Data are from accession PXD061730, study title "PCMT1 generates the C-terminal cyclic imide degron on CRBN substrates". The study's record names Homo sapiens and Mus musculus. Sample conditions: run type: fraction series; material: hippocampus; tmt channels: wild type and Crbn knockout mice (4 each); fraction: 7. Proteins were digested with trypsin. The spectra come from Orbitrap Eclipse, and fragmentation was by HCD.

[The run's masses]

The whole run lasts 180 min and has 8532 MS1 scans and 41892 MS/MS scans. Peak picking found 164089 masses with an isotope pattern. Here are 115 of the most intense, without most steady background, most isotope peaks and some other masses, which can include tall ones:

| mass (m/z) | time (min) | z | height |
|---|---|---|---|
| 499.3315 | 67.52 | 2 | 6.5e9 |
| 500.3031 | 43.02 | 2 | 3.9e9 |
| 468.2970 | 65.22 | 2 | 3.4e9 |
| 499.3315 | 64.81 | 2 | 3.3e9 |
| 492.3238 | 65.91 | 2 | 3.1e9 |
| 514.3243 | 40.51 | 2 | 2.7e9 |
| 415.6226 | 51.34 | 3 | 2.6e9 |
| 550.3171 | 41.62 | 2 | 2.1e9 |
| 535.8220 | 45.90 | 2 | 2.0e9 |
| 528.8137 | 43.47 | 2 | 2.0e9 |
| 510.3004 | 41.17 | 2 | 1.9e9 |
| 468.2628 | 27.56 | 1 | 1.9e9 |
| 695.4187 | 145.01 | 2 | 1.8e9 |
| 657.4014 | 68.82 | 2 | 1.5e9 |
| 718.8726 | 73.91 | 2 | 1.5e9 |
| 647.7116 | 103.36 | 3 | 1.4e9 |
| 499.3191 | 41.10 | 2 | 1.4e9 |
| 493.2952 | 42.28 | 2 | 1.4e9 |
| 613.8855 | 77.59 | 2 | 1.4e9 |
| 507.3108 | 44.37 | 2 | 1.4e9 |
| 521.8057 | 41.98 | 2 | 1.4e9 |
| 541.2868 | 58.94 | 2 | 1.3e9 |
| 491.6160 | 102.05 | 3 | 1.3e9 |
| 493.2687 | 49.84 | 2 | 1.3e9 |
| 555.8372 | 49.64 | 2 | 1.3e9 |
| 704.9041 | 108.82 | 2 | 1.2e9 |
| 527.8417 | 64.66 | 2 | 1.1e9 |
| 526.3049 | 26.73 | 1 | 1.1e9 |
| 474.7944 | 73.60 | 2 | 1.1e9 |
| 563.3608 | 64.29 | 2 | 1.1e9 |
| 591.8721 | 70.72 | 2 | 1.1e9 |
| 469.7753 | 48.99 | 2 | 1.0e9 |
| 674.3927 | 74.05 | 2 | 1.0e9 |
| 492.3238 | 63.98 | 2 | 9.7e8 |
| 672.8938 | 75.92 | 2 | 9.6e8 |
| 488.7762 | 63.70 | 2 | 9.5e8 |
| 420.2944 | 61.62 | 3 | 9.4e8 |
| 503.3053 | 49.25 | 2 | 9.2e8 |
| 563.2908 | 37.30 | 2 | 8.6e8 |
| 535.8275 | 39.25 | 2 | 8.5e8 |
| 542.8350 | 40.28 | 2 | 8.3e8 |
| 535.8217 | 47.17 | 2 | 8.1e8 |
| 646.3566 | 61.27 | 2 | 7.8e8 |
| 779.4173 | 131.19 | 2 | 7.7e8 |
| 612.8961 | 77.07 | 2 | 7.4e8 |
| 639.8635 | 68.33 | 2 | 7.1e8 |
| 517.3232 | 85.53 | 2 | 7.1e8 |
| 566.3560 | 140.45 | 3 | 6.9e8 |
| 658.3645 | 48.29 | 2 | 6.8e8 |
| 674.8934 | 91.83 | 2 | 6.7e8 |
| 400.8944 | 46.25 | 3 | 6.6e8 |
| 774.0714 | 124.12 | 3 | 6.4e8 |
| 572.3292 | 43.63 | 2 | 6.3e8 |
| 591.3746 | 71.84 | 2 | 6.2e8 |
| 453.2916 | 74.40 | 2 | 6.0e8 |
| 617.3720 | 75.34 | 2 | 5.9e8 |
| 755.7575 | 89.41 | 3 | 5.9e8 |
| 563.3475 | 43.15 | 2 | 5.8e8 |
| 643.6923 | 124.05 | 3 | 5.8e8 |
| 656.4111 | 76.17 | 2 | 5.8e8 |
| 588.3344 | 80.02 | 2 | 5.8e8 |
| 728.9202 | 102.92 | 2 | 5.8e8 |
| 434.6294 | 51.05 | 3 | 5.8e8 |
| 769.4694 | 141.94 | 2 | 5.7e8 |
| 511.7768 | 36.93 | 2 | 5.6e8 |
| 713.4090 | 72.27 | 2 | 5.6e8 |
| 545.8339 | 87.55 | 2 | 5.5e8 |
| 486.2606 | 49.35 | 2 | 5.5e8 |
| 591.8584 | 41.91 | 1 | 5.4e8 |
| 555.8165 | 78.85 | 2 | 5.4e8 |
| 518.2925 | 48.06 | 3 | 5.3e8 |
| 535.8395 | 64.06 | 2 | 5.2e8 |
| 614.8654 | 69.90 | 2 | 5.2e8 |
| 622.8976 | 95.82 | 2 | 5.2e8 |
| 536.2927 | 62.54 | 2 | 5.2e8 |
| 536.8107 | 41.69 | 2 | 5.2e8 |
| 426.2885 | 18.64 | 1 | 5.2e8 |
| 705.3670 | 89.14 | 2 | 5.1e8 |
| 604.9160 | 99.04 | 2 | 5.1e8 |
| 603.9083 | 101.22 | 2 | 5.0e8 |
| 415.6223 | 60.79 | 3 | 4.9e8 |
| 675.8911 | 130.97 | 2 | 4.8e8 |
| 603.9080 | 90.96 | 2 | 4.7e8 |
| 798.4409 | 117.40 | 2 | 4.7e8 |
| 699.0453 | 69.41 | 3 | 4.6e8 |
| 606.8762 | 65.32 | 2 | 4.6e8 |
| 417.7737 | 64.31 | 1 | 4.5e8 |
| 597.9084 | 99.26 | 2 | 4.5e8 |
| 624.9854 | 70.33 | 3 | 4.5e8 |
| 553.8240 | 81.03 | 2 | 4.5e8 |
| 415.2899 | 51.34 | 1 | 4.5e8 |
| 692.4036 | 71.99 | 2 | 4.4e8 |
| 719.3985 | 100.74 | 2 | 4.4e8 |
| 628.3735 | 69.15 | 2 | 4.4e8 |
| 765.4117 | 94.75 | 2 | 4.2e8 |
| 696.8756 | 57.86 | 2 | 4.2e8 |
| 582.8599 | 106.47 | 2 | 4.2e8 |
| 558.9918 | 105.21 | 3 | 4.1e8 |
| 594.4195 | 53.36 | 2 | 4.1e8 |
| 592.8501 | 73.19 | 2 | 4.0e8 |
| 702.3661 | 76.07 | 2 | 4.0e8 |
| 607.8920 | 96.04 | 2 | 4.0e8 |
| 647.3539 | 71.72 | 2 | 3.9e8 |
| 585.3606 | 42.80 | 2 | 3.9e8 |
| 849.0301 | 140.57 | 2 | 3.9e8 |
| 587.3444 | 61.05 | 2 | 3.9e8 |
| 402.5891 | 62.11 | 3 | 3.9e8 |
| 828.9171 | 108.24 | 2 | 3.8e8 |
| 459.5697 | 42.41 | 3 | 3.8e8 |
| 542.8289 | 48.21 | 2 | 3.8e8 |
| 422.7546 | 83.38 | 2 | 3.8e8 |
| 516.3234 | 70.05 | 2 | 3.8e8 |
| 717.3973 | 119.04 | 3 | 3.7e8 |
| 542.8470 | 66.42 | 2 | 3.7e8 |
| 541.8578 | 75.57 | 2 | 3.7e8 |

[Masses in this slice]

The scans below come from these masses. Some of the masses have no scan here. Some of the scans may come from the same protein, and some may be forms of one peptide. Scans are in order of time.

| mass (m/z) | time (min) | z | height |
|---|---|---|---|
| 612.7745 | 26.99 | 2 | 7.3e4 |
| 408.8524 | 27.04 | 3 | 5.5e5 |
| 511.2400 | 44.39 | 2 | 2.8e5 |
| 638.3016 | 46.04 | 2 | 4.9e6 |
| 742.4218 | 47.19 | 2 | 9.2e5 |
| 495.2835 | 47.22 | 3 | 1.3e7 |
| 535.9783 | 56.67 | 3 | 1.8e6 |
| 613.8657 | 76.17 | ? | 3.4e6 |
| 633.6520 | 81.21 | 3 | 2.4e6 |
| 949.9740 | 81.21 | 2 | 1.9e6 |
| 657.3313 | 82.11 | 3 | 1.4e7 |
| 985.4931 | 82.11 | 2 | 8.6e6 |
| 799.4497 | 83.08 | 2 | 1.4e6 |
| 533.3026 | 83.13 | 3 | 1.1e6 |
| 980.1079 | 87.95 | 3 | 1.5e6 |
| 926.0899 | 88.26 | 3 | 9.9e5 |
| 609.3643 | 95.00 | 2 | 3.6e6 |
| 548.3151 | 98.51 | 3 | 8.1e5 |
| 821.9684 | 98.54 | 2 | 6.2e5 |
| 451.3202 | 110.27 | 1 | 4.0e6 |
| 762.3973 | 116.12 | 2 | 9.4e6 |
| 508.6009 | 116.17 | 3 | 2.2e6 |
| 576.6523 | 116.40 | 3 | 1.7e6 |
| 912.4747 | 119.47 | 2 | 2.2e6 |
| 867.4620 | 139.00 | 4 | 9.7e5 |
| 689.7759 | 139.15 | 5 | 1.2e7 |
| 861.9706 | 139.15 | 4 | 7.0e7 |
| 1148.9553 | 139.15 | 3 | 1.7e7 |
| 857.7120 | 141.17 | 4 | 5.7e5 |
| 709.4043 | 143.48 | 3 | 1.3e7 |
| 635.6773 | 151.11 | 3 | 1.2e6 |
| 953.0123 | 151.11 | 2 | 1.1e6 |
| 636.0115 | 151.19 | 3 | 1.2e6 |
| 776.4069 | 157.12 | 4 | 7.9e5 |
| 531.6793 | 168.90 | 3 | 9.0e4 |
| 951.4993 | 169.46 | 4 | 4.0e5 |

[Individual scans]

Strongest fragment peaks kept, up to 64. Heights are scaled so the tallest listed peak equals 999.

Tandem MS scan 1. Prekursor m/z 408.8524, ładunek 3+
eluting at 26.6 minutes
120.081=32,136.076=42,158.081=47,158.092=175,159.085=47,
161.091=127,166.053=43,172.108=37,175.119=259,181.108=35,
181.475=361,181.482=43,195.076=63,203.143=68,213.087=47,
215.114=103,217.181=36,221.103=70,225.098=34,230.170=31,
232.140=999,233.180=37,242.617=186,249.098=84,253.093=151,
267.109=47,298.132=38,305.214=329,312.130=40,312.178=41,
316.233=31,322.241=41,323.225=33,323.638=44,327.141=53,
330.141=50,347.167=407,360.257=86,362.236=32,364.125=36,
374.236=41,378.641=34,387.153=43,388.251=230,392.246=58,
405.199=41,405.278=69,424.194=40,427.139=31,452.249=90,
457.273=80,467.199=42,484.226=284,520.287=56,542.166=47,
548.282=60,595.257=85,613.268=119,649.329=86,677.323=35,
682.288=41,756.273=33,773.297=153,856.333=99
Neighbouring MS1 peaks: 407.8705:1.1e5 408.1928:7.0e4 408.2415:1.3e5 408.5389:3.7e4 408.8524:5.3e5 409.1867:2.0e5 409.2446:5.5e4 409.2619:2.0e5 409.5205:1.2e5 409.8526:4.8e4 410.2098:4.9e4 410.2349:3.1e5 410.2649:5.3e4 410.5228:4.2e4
Marked peaks:
m/z 232.140: y2
m/z 347.167: y3
m/z 305.214: whole tag
m/z 484.226: y4
m/z 175.119: y1
m/z 242.617: y4++
m/z 158.092: y1-NH3
m/z 773.297: y6
m/z 253.093: int. HD
m/z 613.268: y5
m/z 215.114: y2-NH3
m/z 452.249: b1
m/z 595.257: y5-H2O
m/z 249.098: int. EH-H2O
m/z 548.282: b2-CH4SO
m/z 330.141: y3-NH3
m/z 542.166: int. C(cam)EHD
m/z 267.109: int. EH
m/z 387.153: y6++
m/z 467.199: y4-NH3
m/z 298.132: y5-H2O++
m/z 677.323: b3-CH4SO
m/z 225.098: int. HD-CO
m/z 378.641: y6-NH3++
m/z 756.273: y6-NH3
m/z 427.139: int. C(cam)EH
Likeliest peptide: (tmtpro)-M(ox)C(cam)EHDGR
Probability correct: 99%

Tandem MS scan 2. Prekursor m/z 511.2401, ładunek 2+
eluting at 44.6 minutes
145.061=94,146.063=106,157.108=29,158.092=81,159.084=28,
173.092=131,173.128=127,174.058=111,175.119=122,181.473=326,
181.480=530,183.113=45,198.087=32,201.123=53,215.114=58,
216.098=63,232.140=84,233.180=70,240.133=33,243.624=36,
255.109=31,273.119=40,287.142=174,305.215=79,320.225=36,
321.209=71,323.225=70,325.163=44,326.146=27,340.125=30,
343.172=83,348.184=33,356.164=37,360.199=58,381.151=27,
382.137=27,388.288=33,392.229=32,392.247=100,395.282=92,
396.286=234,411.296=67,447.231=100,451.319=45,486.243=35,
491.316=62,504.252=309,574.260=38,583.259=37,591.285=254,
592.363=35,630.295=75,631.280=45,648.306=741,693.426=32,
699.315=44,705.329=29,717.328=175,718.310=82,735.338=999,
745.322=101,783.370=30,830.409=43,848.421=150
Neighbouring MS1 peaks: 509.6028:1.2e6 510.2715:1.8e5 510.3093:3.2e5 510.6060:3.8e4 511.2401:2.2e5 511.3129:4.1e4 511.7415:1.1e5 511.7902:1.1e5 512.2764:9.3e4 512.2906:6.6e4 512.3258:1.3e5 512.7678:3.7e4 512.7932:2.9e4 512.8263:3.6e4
Marked peaks:
m/z 735.338: y8
m/z 648.306: y7
m/z 504.252: y5
m/z 591.285: y6
m/z 717.328: y8-H2O
m/z 287.142: b2
m/z 848.421: y9
m/z 173.128: int. LS-CO
m/z 175.119: y1
m/z 174.058: b1
m/z 146.063: a1
m/z 447.231: y4
m/z 145.061: int. SG
m/z 232.140: y2
m/z 343.172: y3-NH3
m/z 718.310: y8-NH3
m/z 158.092: y1-NH3
m/z 630.295: y7-H2O
m/z 216.098: int. SQ
m/z 215.114: y2-NH3
m/z 360.199: y3
m/z 201.123: int. LS
m/z 631.280: y7-NH3
m/z 183.113: int. LS-H2O
m/z 830.409: y9-H2O
m/z 273.119: int. GSQ
m/z 574.260: y6-NH3
m/z 356.164: b3-H2O
m/z 243.624: y5-H2O++
m/z 486.243: y5-H2O
m/z 198.087: int. SQ-H2O
m/z 255.109: int. GSQ-H2O
m/z 157.108: y1-H2O
Likeliest peptide: (ac)-MLSGSGSQGR
Probability correct: 99%

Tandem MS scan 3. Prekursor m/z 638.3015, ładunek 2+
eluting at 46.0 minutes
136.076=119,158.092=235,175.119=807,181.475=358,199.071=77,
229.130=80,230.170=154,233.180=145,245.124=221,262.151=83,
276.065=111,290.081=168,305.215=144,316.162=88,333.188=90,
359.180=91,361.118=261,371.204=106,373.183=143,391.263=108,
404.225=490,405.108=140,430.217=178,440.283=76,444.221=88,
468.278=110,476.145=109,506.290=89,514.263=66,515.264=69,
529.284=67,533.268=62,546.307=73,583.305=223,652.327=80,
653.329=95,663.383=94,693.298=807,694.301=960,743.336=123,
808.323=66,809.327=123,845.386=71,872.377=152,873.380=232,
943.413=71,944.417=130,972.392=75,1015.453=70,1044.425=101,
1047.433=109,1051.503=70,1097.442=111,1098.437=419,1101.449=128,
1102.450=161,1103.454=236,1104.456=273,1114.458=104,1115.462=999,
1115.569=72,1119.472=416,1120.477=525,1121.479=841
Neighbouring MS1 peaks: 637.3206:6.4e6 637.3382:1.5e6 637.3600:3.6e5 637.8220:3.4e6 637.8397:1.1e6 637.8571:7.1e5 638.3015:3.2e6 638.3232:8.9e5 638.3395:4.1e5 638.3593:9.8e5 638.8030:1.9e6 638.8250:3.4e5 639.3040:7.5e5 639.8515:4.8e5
Marked peaks:
m/z 175.119: y1
m/z 693.298: y6
m/z 404.225: y4
m/z 361.118: int. C(cam)EA
m/z 158.092: y1-NH3
m/z 583.305: b2
m/z 245.124: y2-NH3
m/z 872.377: b4
m/z 305.215: whole tag
m/z 405.108: int. DC(cam)E
m/z 743.336: b3
m/z 136.076: imm(Y)
m/z 468.278: b1
m/z 476.145: int. DC(cam)EA
m/z 333.188: y3
m/z 316.162: y3-NH3
m/z 262.151: y2
m/z 440.283: a1
m/z 943.413: b5
m/z 808.323: y7
m/z 533.268: y5
Likeliest peptide: (tmtpro)-YDC(cam)EAASR
Probability correct: 99%

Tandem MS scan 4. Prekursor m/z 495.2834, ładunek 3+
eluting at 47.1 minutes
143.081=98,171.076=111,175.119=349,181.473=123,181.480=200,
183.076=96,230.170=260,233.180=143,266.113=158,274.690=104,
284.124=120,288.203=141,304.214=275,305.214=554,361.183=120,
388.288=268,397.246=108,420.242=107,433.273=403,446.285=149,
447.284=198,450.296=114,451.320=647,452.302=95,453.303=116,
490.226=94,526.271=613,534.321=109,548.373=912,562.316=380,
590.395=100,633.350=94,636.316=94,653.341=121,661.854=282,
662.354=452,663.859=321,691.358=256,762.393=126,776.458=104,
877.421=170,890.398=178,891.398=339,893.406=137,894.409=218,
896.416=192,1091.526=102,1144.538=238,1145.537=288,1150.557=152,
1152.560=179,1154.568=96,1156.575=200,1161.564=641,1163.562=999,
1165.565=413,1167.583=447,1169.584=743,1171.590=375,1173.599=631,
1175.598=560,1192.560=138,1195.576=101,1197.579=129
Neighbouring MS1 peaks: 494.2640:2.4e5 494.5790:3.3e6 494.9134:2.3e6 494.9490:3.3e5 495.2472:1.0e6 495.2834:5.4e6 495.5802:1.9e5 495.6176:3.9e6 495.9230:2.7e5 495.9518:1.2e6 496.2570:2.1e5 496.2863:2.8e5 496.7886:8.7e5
Marked peaks:
m/z 451.320: y1
m/z 305.214: whole tag
m/z 433.273: b1
m/z 562.316: b2
m/z 304.214: y2++
m/z 691.358: b3
m/z 877.421: b5
m/z 762.393: b4
m/z 534.321: a2
m/z 397.246: y4++
m/z 776.458: y4-NH3
m/z 590.395: y2-NH3
Likeliest peptide: (tmtpro)-QEEADRK(tmtpro)
Probability correct: 99%

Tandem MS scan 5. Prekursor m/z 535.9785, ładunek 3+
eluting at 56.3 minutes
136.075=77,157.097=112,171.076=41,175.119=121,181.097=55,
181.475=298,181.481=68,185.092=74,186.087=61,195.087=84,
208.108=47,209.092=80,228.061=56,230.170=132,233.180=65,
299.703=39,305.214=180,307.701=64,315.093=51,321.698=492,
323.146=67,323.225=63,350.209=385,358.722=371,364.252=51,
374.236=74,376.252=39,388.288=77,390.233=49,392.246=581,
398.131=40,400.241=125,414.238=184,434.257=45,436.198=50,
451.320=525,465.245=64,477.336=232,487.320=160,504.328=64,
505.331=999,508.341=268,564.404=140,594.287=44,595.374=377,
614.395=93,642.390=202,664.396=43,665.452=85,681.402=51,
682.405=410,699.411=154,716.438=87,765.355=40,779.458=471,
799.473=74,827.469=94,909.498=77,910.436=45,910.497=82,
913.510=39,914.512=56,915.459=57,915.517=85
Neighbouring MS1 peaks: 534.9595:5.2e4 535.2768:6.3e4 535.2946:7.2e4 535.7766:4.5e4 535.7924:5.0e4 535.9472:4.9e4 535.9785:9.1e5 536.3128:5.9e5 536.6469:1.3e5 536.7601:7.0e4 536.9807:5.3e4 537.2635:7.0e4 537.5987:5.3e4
Marked peaks:
m/z 505.331: b2
m/z 392.246: b1
m/z 451.320: y1
m/z 321.698: b3++
m/z 779.458: y5
m/z 682.405: y4
m/z 350.209: b4++
m/z 595.374: y3
m/z 508.341: y2
m/z 477.336: a2
m/z 642.390: b3
m/z 414.238: b5++
m/z 305.214: whole tag
m/z 487.320: b2-H2O
m/z 699.411: b4
m/z 157.097: int. PS-CO
m/z 827.469: b5
m/z 614.395: a3
m/z 195.087: int. HG
m/z 185.092: int. PS
m/z 799.473: a5
m/z 323.146: int. HGQ
m/z 186.087: int. GQ
m/z 681.402: b4-H2O
m/z 364.252: a1
m/z 390.233: y5++
m/z 664.396: y4-H2O
Likeliest peptide: (tmtpro)-SIHGQPSSGK(tmtpro)
Probability correct: 99%

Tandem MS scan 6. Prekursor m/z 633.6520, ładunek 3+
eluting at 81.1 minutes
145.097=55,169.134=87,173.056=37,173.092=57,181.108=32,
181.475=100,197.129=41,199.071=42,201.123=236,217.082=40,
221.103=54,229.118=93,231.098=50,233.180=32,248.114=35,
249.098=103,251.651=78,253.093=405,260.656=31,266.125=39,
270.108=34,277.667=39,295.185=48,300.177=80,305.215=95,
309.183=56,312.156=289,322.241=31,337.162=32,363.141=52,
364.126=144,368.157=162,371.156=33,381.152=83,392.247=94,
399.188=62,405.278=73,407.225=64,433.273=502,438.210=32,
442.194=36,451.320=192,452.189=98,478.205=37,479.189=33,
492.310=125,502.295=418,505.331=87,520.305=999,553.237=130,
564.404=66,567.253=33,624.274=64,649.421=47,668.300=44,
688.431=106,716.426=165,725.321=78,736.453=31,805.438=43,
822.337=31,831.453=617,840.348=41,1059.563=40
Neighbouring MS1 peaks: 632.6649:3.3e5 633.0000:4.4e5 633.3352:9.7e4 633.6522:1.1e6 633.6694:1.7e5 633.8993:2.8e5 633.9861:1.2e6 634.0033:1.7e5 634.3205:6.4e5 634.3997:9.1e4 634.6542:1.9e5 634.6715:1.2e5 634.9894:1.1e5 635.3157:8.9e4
Marked peaks:
m/z 520.305: b2
m/z 831.453: b5
m/z 433.273: b1
m/z 502.295: b2-H2O
m/z 253.093: int. HD
m/z 312.156: int. PVD
m/z 201.123: int. DI-CO
m/z 716.426: b4
m/z 368.157: y3
m/z 492.310: a2
m/z 688.431: a4
m/z 452.189: int. AQHD
m/z 305.215: whole tag
m/z 229.118: int. DI
m/z 169.134: int. PV-CO
m/z 381.152: int. QHD
m/z 725.321: y14-NH3++
m/z 405.278: a1
m/z 399.188: int. SPVD
m/z 173.092: int. TA
m/z 145.097: int. TA-CO
m/z 231.098: y2
m/z 668.300: y6
m/z 199.071: int. DT-H2O
m/z 197.129: int. PV
m/z 1059.563: b7
m/z 217.082: int. DT
m/z 266.125: int. QH
m/z 478.205: y9++
m/z 567.253: y5
m/z 479.189: y4-NH3
m/z 438.210: int. TAQH
m/z 337.162: int. AQH
Likeliest peptide: (tmtpro)-QSPVDIDTATAQHDP
Probability correct: 99%

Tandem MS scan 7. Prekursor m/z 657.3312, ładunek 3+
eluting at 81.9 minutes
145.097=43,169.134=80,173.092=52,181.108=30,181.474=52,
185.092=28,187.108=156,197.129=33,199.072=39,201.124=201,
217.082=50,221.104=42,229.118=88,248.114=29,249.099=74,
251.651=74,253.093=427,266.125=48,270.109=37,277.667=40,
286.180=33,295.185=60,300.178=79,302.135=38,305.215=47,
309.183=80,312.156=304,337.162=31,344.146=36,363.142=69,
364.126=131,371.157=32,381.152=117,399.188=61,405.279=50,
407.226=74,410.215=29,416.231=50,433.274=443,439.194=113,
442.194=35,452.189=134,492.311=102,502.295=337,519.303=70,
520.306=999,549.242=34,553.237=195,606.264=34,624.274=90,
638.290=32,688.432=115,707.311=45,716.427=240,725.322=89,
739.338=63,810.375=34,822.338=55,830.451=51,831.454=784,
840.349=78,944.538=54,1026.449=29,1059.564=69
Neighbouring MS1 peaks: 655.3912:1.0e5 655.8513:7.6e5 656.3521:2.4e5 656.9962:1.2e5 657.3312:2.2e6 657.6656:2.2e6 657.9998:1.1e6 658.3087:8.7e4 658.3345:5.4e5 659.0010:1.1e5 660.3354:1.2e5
Relative to scan 6, the neutral mass is about 71.04 Da heavier. Recurring here: scan 6's b1, b2, b4, b5 and b7. Shifted by that mass: scan 6's y2 to 302.135 (y3 here), y3 to 439.194 (y4 here), y5 to 638.290 (y6 here), y6 to 739.338 (y7 here).
Marked peaks:
m/z 520.306: b2
m/z 831.454: b5
m/z 433.274: b1
m/z 253.093: int. HD
m/z 502.295: b2-H2O
m/z 312.156: int. PVD
m/z 716.427: b4
m/z 201.124: int. DI-CO
m/z 187.108: y2
m/z 452.189: int. AQHD
m/z 381.152: int. QHD
m/z 688.432: a4
m/z 439.194: y4
m/z 492.311: a2
m/z 229.118: int. DI
m/z 169.134: int. PV-CO
m/z 1059.564: b7
m/z 739.338: y7
m/z 399.188: int. SPVD
m/z 944.538: b6
m/z 173.092: int. TA
m/z 217.082: int. DT
m/z 405.279: a1
m/z 266.125: int. QH
m/z 305.215: whole tag
m/z 145.097: int. TA-CO
m/z 199.072: int. DT-H2O
m/z 302.135: y3
m/z 344.146: int. DID
m/z 549.242: y5-H2O
m/z 810.375: y8
m/z 197.129: int. PV
m/z 638.290: y6
m/z 337.162: int. AQH
m/z 1026.449: y10
m/z 185.092: int. SP
Likeliest peptide: (tmtpro)-QSPVDIDTATAQHDPA
Probability correct: 99%

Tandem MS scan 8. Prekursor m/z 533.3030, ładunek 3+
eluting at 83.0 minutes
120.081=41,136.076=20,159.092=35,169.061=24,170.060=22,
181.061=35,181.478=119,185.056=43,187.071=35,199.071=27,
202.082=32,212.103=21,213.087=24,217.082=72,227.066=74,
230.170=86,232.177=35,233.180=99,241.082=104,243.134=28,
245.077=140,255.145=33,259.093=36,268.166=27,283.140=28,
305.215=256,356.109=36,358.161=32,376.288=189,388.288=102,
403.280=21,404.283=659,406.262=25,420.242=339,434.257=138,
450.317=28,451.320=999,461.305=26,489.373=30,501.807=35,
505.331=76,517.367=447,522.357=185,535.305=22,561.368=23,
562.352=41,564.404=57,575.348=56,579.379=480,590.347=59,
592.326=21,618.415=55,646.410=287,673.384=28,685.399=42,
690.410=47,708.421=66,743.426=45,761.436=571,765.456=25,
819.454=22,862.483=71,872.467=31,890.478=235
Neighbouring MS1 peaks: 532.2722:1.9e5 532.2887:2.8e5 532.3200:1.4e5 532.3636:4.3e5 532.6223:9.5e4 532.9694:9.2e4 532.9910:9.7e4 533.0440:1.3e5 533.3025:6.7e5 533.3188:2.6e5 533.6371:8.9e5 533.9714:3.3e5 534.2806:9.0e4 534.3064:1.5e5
Marked peaks:
m/z 451.320: y1
m/z 404.283: b1
m/z 761.436: b4
m/z 579.379: y3
m/z 517.367: b2
m/z 646.410: b3
m/z 305.215: whole tag
m/z 890.478: b5
m/z 376.288: a1
m/z 522.357: y2
m/z 245.077: int. ED
m/z 241.082: int. EE-H2O
m/z 505.331: y2-NH3
m/z 227.066: int. ED-H2O
m/z 217.082: int. ED-CO
m/z 862.483: a5
m/z 708.421: y4
m/z 618.415: a3
m/z 690.410: y4-H2O
m/z 743.426: b4-H2O
m/z 562.352: y3-NH3
m/z 259.093: int. EE
m/z 187.071: int. EG
m/z 358.161: int. LED
m/z 872.467: b5-H2O
m/z 489.373: a2
m/z 243.134: int. LE
m/z 169.061: int. EG-H2O
m/z 561.368: y3-H2O
m/z 819.454: y5-H2O
Likeliest peptide: (tmtpro)-VLEDEEGAK(tmtpro)
Probability correct: 99%

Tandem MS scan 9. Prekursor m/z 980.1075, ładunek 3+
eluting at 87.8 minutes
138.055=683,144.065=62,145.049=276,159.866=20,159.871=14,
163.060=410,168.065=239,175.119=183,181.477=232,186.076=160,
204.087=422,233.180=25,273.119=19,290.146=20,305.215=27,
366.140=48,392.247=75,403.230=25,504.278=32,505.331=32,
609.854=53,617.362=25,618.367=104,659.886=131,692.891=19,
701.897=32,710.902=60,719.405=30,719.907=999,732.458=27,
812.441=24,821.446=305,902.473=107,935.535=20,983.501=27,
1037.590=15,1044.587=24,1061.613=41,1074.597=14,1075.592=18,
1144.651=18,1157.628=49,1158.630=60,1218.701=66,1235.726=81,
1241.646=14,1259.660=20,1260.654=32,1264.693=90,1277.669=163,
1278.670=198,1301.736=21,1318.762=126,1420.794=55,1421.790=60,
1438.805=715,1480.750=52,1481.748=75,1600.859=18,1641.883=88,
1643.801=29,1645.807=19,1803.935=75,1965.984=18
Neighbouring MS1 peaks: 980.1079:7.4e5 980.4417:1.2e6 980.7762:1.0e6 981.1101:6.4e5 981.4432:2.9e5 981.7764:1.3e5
Marked peaks:
m/z 719.907: Y1++
m/z 1438.805: Y1
m/z 138.055: HexNAc fragment
m/z 204.087: HexNAc
m/z 821.446: Y2++
m/z 168.065: HexNAc-2H2O
m/z 175.119: y1
m/z 186.076: HexNAc-H2O
m/z 902.473: Y3++
m/z 618.367: Y0++
m/z 1641.883: Y2
m/z 1235.726: Y0
m/z 1803.935: Y3
m/z 392.247: b1
m/z 144.065: HexNAc fragment
m/z 366.140: HexHexNAc
m/z 1061.613: b7
m/z 505.331: b2
m/z 504.278: y4
m/z 732.458: b4
m/z 983.501: Y4++
m/z 305.215: whole tag
m/z 617.362: y5
m/z 403.230: y3
m/z 1044.587: b7-NH3
m/z 290.146: y2
m/z 273.119: y2-NH3
m/z 1965.984: Y4
Likeliest peptide: (tmtpro)-SIN(HexNAc2Hex8)LTLDR
Probability correct: 90%

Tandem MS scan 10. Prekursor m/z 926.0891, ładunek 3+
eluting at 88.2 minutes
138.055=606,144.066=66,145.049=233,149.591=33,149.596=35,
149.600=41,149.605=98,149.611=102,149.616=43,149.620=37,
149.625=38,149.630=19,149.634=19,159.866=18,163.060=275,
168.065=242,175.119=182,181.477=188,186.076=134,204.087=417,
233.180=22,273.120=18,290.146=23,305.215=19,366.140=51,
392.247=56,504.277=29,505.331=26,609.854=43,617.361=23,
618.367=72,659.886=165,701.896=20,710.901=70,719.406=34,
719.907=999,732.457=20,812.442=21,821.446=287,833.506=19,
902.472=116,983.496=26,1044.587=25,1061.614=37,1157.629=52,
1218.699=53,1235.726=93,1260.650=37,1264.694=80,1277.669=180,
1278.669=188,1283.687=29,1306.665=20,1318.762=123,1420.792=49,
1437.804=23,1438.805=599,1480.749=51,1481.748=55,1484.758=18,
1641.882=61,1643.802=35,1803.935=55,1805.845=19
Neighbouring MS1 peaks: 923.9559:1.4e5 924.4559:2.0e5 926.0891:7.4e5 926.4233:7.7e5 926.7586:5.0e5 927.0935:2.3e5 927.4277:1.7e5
Marked peaks:
m/z 719.907: Y1++
m/z 138.055: HexNAc fragment
m/z 1438.805: Y1
m/z 204.087: HexNAc
m/z 821.446: Y2++
m/z 168.065: HexNAc-2H2O
m/z 175.119: y1
m/z 186.076: HexNAc-H2O
m/z 902.472: Y3++
m/z 1235.726: Y0
m/z 618.367: Y0++
m/z 144.066: HexNAc fragment
m/z 1641.882: Y2
m/z 392.247: b1
m/z 1803.935: Y3
m/z 366.140: HexHexNAc
m/z 1061.614: b7
m/z 504.277: y4
m/z 505.331: b2
m/z 983.496: Y4++
m/z 1044.587: b7-NH3
m/z 617.361: y5
m/z 290.146: y2
m/z 732.457: b4
m/z 305.215: whole tag
m/z 833.506: b5
m/z 273.120: y2-NH3
Likeliest peptide: (tmtpro)-SIN(HexNAc2Hex7)LTLDR
Probability correct: 90%

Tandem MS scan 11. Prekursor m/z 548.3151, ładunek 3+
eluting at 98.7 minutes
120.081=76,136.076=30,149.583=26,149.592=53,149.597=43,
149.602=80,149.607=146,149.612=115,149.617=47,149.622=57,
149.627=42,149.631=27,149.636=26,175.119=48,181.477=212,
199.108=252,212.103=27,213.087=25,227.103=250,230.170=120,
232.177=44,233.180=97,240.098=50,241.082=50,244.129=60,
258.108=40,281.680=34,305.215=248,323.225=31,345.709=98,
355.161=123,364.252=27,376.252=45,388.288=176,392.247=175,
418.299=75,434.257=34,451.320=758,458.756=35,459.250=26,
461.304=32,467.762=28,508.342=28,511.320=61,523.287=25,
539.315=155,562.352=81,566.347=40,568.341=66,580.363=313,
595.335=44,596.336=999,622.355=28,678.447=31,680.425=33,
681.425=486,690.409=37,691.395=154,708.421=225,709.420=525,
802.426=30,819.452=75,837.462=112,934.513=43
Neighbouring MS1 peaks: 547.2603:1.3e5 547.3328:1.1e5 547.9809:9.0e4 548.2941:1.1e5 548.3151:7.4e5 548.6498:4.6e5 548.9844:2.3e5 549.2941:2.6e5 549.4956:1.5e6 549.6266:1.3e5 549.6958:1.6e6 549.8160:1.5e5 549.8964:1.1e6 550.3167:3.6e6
Marked peaks:
m/z 596.336: b3
m/z 451.320: y1
m/z 709.420: b4
m/z 681.425: a4
m/z 580.363: y2
m/z 199.108: int. PE-CO
m/z 227.103: int. PE
m/z 305.215: whole tag
m/z 708.421: y3
m/z 392.247: b1
m/z 539.315: b2
m/z 691.395: y3-NH3
m/z 355.161: int. PEQ
m/z 837.462: y4
m/z 345.709: y3-H2O++
m/z 562.352: y2-H2O
m/z 120.081: imm(F)
m/z 819.452: y4-H2O
m/z 568.341: a3
m/z 511.320: a2
m/z 240.098: int. EQ-H2O
m/z 934.513: y5
m/z 258.108: int. EQ
m/z 690.409: y3-H2O
m/z 458.756: y5-H2O++
m/z 281.680: y2-H2O++
m/z 467.762: y5++
m/z 364.252: a1
m/z 459.250: y5-NH3++
Likeliest peptide: (tmtpro)-SFGLPEQEK(tmtpro)
Probability correct: 99%

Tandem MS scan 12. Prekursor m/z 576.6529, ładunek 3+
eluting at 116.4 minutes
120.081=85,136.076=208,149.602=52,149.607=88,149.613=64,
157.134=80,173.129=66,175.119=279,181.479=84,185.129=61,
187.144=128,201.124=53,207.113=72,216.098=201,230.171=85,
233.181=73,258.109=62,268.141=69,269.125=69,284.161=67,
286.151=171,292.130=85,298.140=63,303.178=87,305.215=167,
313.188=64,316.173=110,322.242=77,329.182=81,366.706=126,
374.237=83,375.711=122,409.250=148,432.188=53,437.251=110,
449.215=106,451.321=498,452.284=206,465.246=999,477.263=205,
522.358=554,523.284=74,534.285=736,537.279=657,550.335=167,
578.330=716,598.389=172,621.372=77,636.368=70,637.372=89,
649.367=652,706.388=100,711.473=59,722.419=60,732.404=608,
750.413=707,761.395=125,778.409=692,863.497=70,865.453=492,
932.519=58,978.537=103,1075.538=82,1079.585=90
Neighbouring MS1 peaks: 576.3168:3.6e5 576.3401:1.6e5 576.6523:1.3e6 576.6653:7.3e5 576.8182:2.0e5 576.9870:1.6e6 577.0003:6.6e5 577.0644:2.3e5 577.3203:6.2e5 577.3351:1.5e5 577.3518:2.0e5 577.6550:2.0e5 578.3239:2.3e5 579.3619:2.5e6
Marked peaks:
m/z 465.246: b1
m/z 578.330: b2
m/z 750.413: b4
m/z 537.279: y4
m/z 649.367: b3
m/z 732.404: b4-H2O
m/z 865.453: y7
m/z 175.119: y1
m/z 136.076: imm(Y)
m/z 216.098: int. SQ
m/z 286.151: y2-NH3
m/z 305.215: whole tag
m/z 550.335: a2
m/z 761.395: y6-NH3
m/z 437.251: a1
m/z 449.215: y3-NH3
m/z 978.537: y8
m/z 1079.585: y9
m/z 303.178: y2
m/z 292.130: int. YQ
m/z 329.182: int. LSQ
m/z 157.134: int. LA-CO
m/z 621.372: a3
m/z 863.497: b5
m/z 173.129: int. LS-CO
m/z 313.188: int. QIA
m/z 185.129: int. LA
m/z 722.419: a4
m/z 932.519: b6-H2O
m/z 201.124: int. LS
Likeliest peptide: (tmtpro)-C(cam)LATLSQIAYQR
Probability correct: 99%

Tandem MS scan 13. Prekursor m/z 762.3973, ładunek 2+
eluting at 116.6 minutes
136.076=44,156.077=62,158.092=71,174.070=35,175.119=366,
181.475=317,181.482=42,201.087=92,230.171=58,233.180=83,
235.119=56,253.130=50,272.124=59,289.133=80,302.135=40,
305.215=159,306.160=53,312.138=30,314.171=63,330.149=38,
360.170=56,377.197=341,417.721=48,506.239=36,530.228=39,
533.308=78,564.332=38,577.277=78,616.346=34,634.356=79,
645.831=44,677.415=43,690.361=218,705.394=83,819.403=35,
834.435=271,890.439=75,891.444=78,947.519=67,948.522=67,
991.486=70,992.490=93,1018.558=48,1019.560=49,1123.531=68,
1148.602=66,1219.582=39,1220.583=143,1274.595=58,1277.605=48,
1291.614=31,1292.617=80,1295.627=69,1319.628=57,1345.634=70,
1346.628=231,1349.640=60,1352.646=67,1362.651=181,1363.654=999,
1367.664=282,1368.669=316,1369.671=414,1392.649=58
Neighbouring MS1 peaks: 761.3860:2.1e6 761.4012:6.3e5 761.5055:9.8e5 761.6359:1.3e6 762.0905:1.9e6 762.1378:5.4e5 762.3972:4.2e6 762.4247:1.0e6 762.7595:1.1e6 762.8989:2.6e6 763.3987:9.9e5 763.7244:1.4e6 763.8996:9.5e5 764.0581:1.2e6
Marked peaks:
m/z 175.119: y1
m/z 377.197: y3
m/z 834.435: b5
m/z 690.361: y6
m/z 305.215: whole tag
m/z 705.394: b4
m/z 289.133: y2-NH3
m/z 634.356: b3
m/z 533.308: b2
m/z 577.277: y5
m/z 891.444: y8 isotope
m/z 890.439: y8
m/z 158.092: y1-NH3
m/z 991.486: y9
m/z 948.522: b6 isotope
m/z 947.519: b6
m/z 314.171: int. AEL
m/z 272.124: int. AEA
m/z 360.170: y3-NH3
m/z 306.160: y2
m/z 1019.560: b7 isotope
m/z 1018.558: b7
m/z 302.135: int. TAE
m/z 506.239: y4
m/z 819.403: y7
m/z 616.346: b3-H2O
Likeliest peptide: (tmtpro)-PMTAELAEAMR
Probability correct: 99%

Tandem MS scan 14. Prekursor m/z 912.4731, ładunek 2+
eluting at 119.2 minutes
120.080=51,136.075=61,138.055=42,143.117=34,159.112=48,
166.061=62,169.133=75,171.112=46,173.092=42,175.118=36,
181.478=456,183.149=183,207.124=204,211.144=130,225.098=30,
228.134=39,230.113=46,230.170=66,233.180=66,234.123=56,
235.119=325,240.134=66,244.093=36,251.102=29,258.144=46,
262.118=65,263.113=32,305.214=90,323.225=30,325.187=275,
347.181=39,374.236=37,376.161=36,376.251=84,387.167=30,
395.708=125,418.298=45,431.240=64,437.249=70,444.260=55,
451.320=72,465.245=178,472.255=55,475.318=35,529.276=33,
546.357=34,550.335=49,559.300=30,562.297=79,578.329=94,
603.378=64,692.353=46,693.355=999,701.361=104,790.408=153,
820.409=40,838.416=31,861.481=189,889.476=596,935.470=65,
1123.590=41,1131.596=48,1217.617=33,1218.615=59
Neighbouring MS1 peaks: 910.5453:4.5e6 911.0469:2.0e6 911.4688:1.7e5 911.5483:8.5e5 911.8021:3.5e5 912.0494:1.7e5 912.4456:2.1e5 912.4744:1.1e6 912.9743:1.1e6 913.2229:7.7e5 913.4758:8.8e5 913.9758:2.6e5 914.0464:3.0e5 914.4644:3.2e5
Marked peaks:
m/z 693.355: b3
m/z 889.476: b5
m/z 235.119: int. PH
m/z 325.187: int. PIN
m/z 207.124: int. PH-CO
m/z 861.481: a5
m/z 183.149: int. PI-CO
m/z 465.245: b1
m/z 790.408: b4
m/z 211.144: int. PI
m/z 701.361: y7
m/z 578.329: b2
m/z 305.214: whole tag
m/z 562.297: b7++
m/z 437.249: a1
m/z 262.118: int. NF
m/z 935.470: y9
m/z 431.240: int. PVPH
m/z 234.123: int. NF-CO
m/z 472.255: int. PINF
m/z 120.080: imm(F)
m/z 550.335: a2
m/z 1131.596: y11
m/z 230.113: y3
m/z 173.092: y2
m/z 1123.590: b7
m/z 228.134: int. IN
m/z 376.161: int. NFGG
m/z 529.276: int. PINFG
m/z 838.416: y8
m/z 559.300: int. PHPIN
Likeliest peptide: (tmtpro)-C(cam)LDPVPHPINFGGP
Probability correct: 99%

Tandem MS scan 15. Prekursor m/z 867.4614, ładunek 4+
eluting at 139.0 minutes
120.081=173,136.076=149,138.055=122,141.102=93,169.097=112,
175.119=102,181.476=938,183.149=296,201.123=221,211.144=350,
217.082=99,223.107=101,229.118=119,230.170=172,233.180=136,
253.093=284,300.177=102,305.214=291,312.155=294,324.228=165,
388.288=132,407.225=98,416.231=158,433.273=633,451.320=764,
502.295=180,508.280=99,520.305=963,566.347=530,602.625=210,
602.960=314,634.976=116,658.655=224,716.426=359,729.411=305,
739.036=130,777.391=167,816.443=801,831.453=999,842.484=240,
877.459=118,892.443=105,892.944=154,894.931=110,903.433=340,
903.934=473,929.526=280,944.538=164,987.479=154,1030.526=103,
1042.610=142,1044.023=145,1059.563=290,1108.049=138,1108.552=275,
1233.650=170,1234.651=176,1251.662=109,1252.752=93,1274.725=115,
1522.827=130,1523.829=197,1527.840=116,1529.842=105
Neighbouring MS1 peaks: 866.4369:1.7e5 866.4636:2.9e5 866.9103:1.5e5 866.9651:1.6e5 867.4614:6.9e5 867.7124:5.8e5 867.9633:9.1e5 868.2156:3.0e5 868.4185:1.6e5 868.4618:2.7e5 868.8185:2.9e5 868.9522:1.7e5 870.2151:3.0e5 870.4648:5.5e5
Relative to scan 7, the neutral mass is about 1496.84 Da heavier. The peaks in common include that scan's b1, b2, b4, b5, b6 and b7.
Marked peaks:
m/z 831.453: b5
m/z 520.305: b2
m/z 816.443: y4
m/z 451.320: y1
m/z 433.273: b1
m/z 566.347: y2
m/z 903.934: b14++ isotope
m/z 716.426: b4
m/z 211.144: int. PL
m/z 903.433: b14++
m/z 729.411: y3
m/z 183.149: int. PL-CO
m/z 312.155: int. PVD
m/z 305.214: whole tag
m/z 1059.563: b7
m/z 929.526: y5
m/z 1108.552: b18++ isotope
m/z 201.123: int. IS
m/z 502.295: b2-H2O
m/z 324.228: int. PLL
m/z 944.538: b6
m/z 987.479: b16++
m/z 136.076: imm(Y)
m/z 1044.023: b17++
m/z 1042.610: y6
m/z 1108.049: b18++
m/z 229.118: int. DI
m/z 169.097: int. PA
m/z 217.082: int. DT
m/z 141.102: int. PA-CO
m/z 1252.752: y8
Likeliest peptide: (tmtpro)-QSPVDIDTATAQHDPALQPLLISYDK(tmtpro), carrying a sodium ion in place of a proton (+21.982 Da) at an undetermined site
Probability correct: 90%

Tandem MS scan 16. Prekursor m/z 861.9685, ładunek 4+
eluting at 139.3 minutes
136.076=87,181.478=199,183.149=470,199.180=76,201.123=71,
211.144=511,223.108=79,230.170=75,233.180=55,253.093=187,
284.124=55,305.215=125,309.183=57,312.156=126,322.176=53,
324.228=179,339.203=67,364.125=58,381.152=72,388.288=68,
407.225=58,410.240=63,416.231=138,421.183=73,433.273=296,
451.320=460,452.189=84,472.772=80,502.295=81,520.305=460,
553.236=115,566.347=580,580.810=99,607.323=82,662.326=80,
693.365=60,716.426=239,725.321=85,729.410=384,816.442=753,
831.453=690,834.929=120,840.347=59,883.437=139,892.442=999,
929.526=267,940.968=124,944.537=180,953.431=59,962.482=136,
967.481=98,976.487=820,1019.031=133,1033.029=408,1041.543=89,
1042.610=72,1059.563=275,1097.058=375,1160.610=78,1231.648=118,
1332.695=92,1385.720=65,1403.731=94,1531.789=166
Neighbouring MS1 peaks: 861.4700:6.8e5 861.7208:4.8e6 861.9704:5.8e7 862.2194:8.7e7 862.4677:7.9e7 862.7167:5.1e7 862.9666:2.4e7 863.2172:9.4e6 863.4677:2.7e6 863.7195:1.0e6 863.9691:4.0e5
Compared with scan 15, the neutral mass is about 21.97 Da lighter. Shared peaks include scan 15's b6, b7, y1, y2, y3, y4, y5 and y6. Moved by the same mass, divided by the ion's charge: that scan's b14++ to 892.442, b16++ to 976.487, b17++ to 1033.029, b18++ to 1097.058.
Marked peaks:
m/z 892.442: b14++
m/z 976.487: b16++
m/z 816.442: y4
m/z 831.453: b5
m/z 566.347: y2
m/z 211.144: int. PL
m/z 183.149: int. PL-CO
m/z 451.320: y1
m/z 520.305: b2
m/z 1033.029: b17++
m/z 729.410: y3
m/z 1097.058: b18++
m/z 433.273: b1
m/z 1059.563: b7
m/z 929.526: y5
m/z 716.426: b4
m/z 253.093: int. HD
m/z 944.537: b6
m/z 324.228: int. PLL
m/z 1531.789: b12
m/z 883.437: b14-H2O++
m/z 312.156: int. PVD
m/z 305.215: whole tag
m/z 940.968: b15++
m/z 834.929: b13++
m/z 1231.648: b9
m/z 967.481: b16-H2O++
m/z 1403.731: b11
m/z 1332.695: b10
m/z 136.076: imm(Y)
m/z 452.189: int. AQHD
m/z 502.295: b2-H2O
m/z 1160.610: b8
m/z 421.183: int. HDPA
m/z 1042.610: y6
m/z 381.152: int. QHD
m/z 201.123: int. IS
m/z 339.203: int. LQP
m/z 1385.720: b11-H2O
m/z 410.240: int. PALQ
m/z 284.124: int. DPA
Likeliest peptide: (tmtpro)-QSPVDIDTATAQHDPALQPLLISYDK(tmtpro)
Probability correct: 99%

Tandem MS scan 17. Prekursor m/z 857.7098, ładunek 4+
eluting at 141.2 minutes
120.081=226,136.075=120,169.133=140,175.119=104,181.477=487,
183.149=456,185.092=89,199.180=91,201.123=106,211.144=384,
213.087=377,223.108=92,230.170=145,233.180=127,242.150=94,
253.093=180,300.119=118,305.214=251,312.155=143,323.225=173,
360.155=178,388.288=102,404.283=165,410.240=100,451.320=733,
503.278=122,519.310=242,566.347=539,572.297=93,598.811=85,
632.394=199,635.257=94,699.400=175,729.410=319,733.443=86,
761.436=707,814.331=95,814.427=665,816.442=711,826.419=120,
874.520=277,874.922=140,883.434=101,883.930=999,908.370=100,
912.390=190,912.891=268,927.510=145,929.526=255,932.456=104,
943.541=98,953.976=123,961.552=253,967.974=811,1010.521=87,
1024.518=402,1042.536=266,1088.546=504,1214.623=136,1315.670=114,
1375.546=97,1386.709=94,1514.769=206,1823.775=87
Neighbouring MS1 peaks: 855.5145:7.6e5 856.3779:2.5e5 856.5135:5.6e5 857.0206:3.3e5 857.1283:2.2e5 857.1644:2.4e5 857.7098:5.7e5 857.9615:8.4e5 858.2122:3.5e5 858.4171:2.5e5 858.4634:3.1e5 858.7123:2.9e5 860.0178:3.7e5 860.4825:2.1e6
Against scan 16, the neutral mass is about 17.03 Da lighter. Shared peaks include that scan's y1, y2, y3, y4 and y5. Moved by the same mass: scan 16's b2 to 503.278, b4 to 699.400, b5 to 814.427, b6 to 927.510, b7 to 1042.536.
Marked peaks:
m/z 883.930: b14++
m/z 967.974: b16++
m/z 451.320: y1
m/z 816.442: y4
m/z 814.427: b5
m/z 566.347: y2
m/z 1088.546: b18++
m/z 183.149: int. PL-CO
m/z 1024.518: b17++
m/z 211.144: int. PL
m/z 213.087: int. DP
m/z 729.410: y3
m/z 1042.536: b7
m/z 929.526: y5
m/z 305.214: whole tag
m/z 1514.769: b12
m/z 253.093: int. HD
m/z 699.400: b4
m/z 927.510: b6
m/z 312.155: int. PVD
m/z 874.922: b14-H2O++
m/z 1214.623: b9
m/z 503.278: b2
m/z 136.075: imm(Y)
m/z 826.419: b13++
m/z 1315.670: b10
m/z 201.123: int. IS
m/z 932.456: b15++
m/z 410.240: int. PALQ
m/z 242.150: int. LQ
m/z 1386.709: b11
m/z 185.092: int. SP
Likeliest peptide: (tmtpro)-Q(-nh3)SPVDIDTATAQHDPALQPLLISYDK(tmtpro)
Probability correct: 75%

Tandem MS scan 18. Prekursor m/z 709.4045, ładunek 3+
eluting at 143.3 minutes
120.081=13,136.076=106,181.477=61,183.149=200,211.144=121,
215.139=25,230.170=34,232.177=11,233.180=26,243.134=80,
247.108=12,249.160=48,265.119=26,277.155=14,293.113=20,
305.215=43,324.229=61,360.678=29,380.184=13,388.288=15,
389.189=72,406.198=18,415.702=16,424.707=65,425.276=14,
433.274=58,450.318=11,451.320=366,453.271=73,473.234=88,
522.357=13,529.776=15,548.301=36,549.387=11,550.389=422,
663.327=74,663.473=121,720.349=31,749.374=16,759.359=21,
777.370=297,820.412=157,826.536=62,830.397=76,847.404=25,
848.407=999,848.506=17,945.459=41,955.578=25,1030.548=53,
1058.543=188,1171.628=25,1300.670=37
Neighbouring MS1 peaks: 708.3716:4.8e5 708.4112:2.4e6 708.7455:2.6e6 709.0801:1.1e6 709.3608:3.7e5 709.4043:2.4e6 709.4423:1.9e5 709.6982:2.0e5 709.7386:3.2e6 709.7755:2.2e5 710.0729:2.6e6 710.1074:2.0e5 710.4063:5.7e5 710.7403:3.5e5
Marked peaks:
m/z 848.407: b6
m/z 550.389: y2
m/z 451.320: y1
m/z 777.370: b5
m/z 183.149: int. PI-CO
m/z 1058.543: b8
m/z 820.412: a6
m/z 663.473: y3
m/z 211.144: int. PI
m/z 136.076: imm(Y)
m/z 243.134: int. LE
m/z 830.397: b6-H2O
m/z 663.327: b3
m/z 453.271: int. PILE
m/z 826.536: y4
m/z 324.229: int. PIL
m/z 433.274: b1
m/z 1030.548: a8
m/z 249.160: int. YI-CO
m/z 305.215: whole tag
m/z 945.459: b7
m/z 1300.670: b10
m/z 548.301: b2
m/z 720.349: b4
m/z 265.119: int. EY-CO
m/z 1171.628: b9
m/z 955.578: y5
m/z 215.139: int. LE-CO
m/z 759.359: b5-H2O
m/z 293.113: int. EY
m/z 406.198: int. LEY
m/z 749.374: a5
m/z 277.155: int. YI
Likeliest peptide: (tmtpro)-QDDGGAPILEYIVK(tmtpro)
Probability correct: 99%

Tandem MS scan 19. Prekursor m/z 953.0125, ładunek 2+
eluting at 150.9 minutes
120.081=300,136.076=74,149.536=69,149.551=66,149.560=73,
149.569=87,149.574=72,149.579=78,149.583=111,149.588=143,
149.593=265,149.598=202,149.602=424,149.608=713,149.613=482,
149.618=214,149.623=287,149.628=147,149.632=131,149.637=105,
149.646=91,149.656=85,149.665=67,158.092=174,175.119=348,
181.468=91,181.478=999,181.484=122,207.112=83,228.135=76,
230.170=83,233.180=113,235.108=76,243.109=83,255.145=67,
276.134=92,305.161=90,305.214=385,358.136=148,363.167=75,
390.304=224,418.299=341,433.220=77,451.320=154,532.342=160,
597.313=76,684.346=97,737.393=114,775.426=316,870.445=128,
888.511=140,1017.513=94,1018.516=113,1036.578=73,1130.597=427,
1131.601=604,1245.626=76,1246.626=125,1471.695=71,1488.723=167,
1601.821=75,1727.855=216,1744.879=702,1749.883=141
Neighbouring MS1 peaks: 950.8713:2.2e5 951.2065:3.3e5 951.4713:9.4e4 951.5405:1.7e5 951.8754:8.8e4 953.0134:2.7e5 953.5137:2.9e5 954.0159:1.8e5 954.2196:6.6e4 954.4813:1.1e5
Marked peaks:
m/z 1130.597: y9
m/z 305.214: whole tag
m/z 175.119: y1
m/z 418.299: b1
m/z 775.426: b4
m/z 120.081: imm(F)
m/z 390.304: a1
m/z 158.092: y1-NH3
m/z 532.342: b2
m/z 358.136: int. NQD
m/z 888.511: b5
m/z 870.445: y7
m/z 1018.516: y8 isotope
m/z 684.346: y5
m/z 1017.513: y8
m/z 305.161: y2-NH3
m/z 433.220: y3-NH3
m/z 1245.626: y10
m/z 597.313: y4
m/z 363.167: int. SFQ
Likeliest peptide: (tmtpro)-LNQDLFSVSFQFR
Probability correct: 99%

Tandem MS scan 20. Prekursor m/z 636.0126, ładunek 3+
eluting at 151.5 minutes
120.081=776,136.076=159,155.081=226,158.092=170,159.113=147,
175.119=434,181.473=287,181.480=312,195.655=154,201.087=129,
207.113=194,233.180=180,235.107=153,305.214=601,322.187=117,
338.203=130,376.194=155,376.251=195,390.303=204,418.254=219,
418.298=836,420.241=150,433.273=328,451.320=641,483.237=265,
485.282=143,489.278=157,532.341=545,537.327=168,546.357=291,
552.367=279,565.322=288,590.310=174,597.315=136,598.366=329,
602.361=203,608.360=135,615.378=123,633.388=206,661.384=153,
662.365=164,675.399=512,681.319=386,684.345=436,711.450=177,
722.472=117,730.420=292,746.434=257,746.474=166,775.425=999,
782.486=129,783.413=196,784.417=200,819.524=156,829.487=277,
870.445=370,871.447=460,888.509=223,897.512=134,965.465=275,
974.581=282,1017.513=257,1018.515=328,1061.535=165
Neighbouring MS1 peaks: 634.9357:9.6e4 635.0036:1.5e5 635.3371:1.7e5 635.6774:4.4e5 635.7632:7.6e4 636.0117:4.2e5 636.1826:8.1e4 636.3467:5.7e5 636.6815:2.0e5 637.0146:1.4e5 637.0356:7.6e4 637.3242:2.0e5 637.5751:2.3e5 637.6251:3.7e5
Marked peaks:
m/z 775.425: b4
m/z 418.298: b1
m/z 120.081: imm(F)
m/z 305.214: whole tag
m/z 532.341: b2
m/z 871.447: y7 isotope
m/z 684.345: y5
m/z 175.119: y1
m/z 870.445: y7
m/z 1018.515: y8 isotope
m/z 1017.513: y8
m/z 888.509: b5
m/z 390.303: a1
m/z 784.417: y6 isotope
m/z 783.413: y6
m/z 158.092: y1-NH3
m/z 597.315: y4
m/z 322.187: y2
Likeliest peptide: (tmtpro)-LNQDLFSVSFQFR as its M+1 isotope
Probability correct: 99%

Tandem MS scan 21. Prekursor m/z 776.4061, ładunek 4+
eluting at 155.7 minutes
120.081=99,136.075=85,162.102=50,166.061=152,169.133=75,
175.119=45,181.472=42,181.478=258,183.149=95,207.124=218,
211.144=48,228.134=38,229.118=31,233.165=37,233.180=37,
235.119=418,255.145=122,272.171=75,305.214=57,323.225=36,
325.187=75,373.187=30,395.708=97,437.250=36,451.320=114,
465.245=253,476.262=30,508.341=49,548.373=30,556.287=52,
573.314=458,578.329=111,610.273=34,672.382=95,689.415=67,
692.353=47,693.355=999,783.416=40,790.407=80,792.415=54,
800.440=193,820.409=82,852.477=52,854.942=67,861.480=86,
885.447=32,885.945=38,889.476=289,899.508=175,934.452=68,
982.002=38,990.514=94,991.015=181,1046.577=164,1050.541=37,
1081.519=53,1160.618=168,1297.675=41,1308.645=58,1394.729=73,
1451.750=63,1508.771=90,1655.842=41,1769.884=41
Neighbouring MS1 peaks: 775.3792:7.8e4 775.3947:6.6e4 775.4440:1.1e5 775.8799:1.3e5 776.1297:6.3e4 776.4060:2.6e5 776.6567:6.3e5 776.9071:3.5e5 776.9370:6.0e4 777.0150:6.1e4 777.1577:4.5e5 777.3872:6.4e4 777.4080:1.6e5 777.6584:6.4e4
Compared with scan 14, the neutral mass is about 1278.66 Da heavier. Shared peaks include scan 14's b1, b2, b3, b4 and b5. Shifted by that mass: scan 14's y2 to 1451.750 (y13 here), y3 to 1508.771 (y14 here).
Marked peaks:
m/z 693.355: b3
m/z 573.314: y5
m/z 235.119: int. PH
m/z 889.476: b5
m/z 465.245: b1
m/z 207.124: int. PH-CO
m/z 800.440: y7
m/z 991.015: y18++ isotope
m/z 899.508: y8
m/z 1160.618: y10
m/z 1046.577: y9
m/z 255.145: y2-NH3
m/z 578.329: b2
m/z 120.081: imm(F)
m/z 672.382: y6
m/z 183.149: int. PI-CO
m/z 990.514: y18++
m/z 1508.771: y14
m/z 861.480: a5
m/z 790.407: b4
m/z 272.171: y2
m/z 325.187: int. PIN
m/z 1394.729: y12
m/z 854.942: b13++
m/z 1451.750: y13
m/z 305.214: whole tag
m/z 556.287: y5-NH3
m/z 211.144: int. PI
m/z 175.119: y1
m/z 1297.675: y11
m/z 1769.884: y16
m/z 1655.842: y15
m/z 783.416: y7-NH3
m/z 885.945: y16++ isotope
m/z 982.002: y18-NH3++
m/z 228.134: int. IN
m/z 437.250: a1
m/z 885.447: y16++
m/z 229.118: int. LD
m/z 476.262: y4
Likeliest peptide: (tmtpro)-C(cam)LDPVPHPINFGGPHNFVQVPGFPR
Probability correct: 99%

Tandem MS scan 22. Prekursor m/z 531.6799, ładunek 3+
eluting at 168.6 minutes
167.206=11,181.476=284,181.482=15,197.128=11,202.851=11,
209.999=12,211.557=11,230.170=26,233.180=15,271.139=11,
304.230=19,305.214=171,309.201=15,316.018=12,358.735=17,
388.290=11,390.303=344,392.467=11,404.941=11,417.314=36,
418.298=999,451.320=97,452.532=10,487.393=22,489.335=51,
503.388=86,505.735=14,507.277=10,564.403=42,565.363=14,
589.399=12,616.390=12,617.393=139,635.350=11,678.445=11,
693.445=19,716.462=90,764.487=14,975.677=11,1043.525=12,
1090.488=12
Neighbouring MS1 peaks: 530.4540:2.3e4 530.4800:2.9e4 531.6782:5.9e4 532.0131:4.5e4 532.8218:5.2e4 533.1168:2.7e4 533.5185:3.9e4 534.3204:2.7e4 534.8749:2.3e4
Marked peaks: no assignments
Likeliest peptide: unassigned

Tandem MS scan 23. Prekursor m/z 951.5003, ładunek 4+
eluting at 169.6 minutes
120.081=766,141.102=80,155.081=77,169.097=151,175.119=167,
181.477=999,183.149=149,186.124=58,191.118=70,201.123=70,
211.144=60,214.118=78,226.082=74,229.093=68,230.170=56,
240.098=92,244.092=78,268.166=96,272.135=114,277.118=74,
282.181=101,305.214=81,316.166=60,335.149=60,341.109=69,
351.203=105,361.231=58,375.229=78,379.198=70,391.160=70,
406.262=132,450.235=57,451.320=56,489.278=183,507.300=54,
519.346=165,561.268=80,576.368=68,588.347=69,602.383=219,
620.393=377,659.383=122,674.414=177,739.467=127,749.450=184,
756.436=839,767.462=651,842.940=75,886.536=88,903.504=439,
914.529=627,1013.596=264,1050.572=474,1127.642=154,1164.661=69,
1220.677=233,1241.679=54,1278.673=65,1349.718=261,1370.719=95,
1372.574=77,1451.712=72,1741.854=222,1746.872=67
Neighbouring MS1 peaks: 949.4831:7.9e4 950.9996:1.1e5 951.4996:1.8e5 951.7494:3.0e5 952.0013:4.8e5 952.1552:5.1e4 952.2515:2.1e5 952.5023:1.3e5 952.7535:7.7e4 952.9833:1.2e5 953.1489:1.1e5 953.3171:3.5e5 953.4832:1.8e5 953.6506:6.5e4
Marked peaks:
m/z 756.436: y7
m/z 120.081: imm(F)
m/z 767.462: b4
m/z 914.529: b5
m/z 1050.572: y9
m/z 903.504: y8
m/z 620.393: b3
m/z 1013.596: b6
m/z 1349.718: y12
m/z 1220.677: y11
m/z 602.383: b3-H2O
m/z 749.450: b4-H2O
m/z 489.278: y4
m/z 175.119: y1
m/z 519.346: b2
m/z 1127.642: b7
m/z 169.097: int. PA
m/z 183.149: int. PI-CO
m/z 406.262: b1
m/z 739.467: a4
m/z 659.383: y6
m/z 272.135: y2-NH3
m/z 282.181: int. PIA
m/z 268.166: int. GPI
m/z 1370.719: b9
m/z 886.536: a5
m/z 305.214: whole tag
m/z 141.102: int. PA-CO
m/z 244.092: int. NE
m/z 214.118: int. VN
m/z 155.081: int. GP
m/z 226.082: int. NE-H2O
m/z 277.118: int. FE
m/z 201.123: int. SL
m/z 391.160: int. FEN
m/z 588.347: y5
m/z 229.093: int. NN
m/z 316.166: int. FPA
m/z 211.144: int. PI
m/z 186.124: int. VN-CO
m/z 1241.679: b8
Likeliest peptide: (tmtpro)-TLTFFVNNEQQGPIAFENVEGLFFPAVSLNR
Probability correct: 99%

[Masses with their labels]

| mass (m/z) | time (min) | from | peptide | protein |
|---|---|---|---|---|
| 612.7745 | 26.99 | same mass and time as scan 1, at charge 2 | (tmtpro)-M(ox)C(cam)EHDGR | Cntnap1 |
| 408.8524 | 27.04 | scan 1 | (tmtpro)-M(ox)C(cam)EHDGR | Cntnap1 |
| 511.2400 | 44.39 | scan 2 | (ac)-MLSGSGSQGR | Cald1 |
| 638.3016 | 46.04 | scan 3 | (tmtpro)-YDC(cam)EAASR | Ncam2 |
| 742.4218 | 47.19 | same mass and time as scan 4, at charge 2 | (tmtpro)-QEEADRK(tmtpro) | Cald1 |
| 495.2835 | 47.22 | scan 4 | (tmtpro)-QEEADRK(tmtpro) | Cald1 |
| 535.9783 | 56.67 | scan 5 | (tmtpro)-SIHGQPSSGK(tmtpro) | Ncam2 |
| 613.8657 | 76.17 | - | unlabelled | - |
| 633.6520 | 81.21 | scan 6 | (tmtpro)-QSPVDIDTATAQHDP | Ca2 |
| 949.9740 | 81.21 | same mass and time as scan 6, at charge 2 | (tmtpro)-QSPVDIDTATAQHDP | Ca2 |
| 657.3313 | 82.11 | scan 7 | (tmtpro)-QSPVDIDTATAQHDPA | Ca2 |
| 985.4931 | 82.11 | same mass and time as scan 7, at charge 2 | (tmtpro)-QSPVDIDTATAQHDPA | Ca2 |
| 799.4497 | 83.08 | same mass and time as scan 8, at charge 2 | (tmtpro)-VLEDEEGAK(tmtpro) | Exosc7 |
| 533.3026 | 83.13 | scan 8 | (tmtpro)-VLEDEEGAK(tmtpro) | Exosc7 |
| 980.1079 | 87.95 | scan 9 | (tmtpro)-SIN(HexNAc2Hex8)LTLDR | Cntnap2 |
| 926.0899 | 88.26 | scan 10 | (tmtpro)-SIN(HexNAc2Hex7)LTLDR | Cntnap2 |
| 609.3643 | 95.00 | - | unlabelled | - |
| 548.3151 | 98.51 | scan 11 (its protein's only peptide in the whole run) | (tmtpro)-SFGLPEQEK(tmtpro) | Tbc1d8b (rests on one peptide) |
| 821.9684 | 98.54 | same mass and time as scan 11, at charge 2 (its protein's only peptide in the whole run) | (tmtpro)-SFGLPEQEK(tmtpro) | Tbc1d8b (rests on one peptide) |
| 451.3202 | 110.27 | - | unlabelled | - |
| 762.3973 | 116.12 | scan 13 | (tmtpro)-PMTAELAEAMR | Cntnap1 |
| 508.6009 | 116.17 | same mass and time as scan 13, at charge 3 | (tmtpro)-PMTAELAEAMR | Cntnap1 |
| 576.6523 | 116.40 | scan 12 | (tmtpro)-C(cam)LATLSQIAYQR | Cald1 |
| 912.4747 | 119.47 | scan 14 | (tmtpro)-C(cam)LDPVPHPINFGGP | Cntnap1 |
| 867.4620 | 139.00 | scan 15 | (tmtpro)-QSPVDIDTATAQHDPALQPLLISYDK(tmtpro) and a sodium ion in place of a proton (+21.982 Da), position not fixed by the fragments | Ca2 |
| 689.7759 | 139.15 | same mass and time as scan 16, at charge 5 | (tmtpro)-QSPVDIDTATAQHDPALQPLLISYDK(tmtpro) | Ca2 |
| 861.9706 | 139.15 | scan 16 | (tmtpro)-QSPVDIDTATAQHDPALQPLLISYDK(tmtpro) | Ca2 |
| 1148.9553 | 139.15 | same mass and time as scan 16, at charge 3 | (tmtpro)-QSPVDIDTATAQHDPALQPLLISYDK(tmtpro) | Ca2 |
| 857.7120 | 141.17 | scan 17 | (tmtpro)-Q(-nh3)SPVDIDTATAQHDPALQPLLISYDK(tmtpro) (uncertain) | Ca2, if the peptide is right |
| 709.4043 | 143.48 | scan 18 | (tmtpro)-QDDGGAPILEYIVK(tmtpro) | Ncam2 |
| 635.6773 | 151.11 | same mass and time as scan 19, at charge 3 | (tmtpro)-LNQDLFSVSFQFR | Cntnap2 |
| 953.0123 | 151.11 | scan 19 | (tmtpro)-LNQDLFSVSFQFR | Cntnap2 |
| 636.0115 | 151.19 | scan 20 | (tmtpro)-LNQDLFSVSFQFR as its M+1 isotope | Cntnap2 |
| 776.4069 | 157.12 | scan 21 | (tmtpro)-C(cam)LDPVPHPINFGGPHNFVQVPGFPR | Cntnap1 |
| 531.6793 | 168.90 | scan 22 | unlabelled | - |
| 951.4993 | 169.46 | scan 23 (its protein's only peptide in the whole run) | (tmtpro)-TLTFFVNNEQQGPIAFENVEGLFFPAVSLNR | Trim9 (rests on one peptide) |

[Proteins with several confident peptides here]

- Scans 1, 13, 14 and 21: 4 peptides of Contactin-associated protein 1 (Cntnap1, O54991). These scans cover residues 356-380, 549-555 and 1231-1241 of its 1385 residues.
- Scans 2, 4 and 12: 3 peptides of Caldesmon 1 (Cald1, D3Z6I7). These scans cover residues 1-10, 12-23 and 350-356 of its 554 residues.
- Scans 3, 5 and 18: 3 peptides of Neural cell adhesion molecule 2 (Ncam2, O35136). These scans cover residues 378-385, 598-607 and 616-629 of its 837 residues.
- Scans 6, 7, 15 and 16: 3 peptides of Carbonic anhydrase 2 (Ca2, P00920). These scans cover residues 28-53 of its 260 residues. Scan 17 may belong here too.
- Scans 9, 10, 19 and 20: 2 peptides of Contactin-associated protein-like 2 (Cntnap2, Q9CPW0). These scans cover residues 287-294 and 390-402 of its 1332 residues.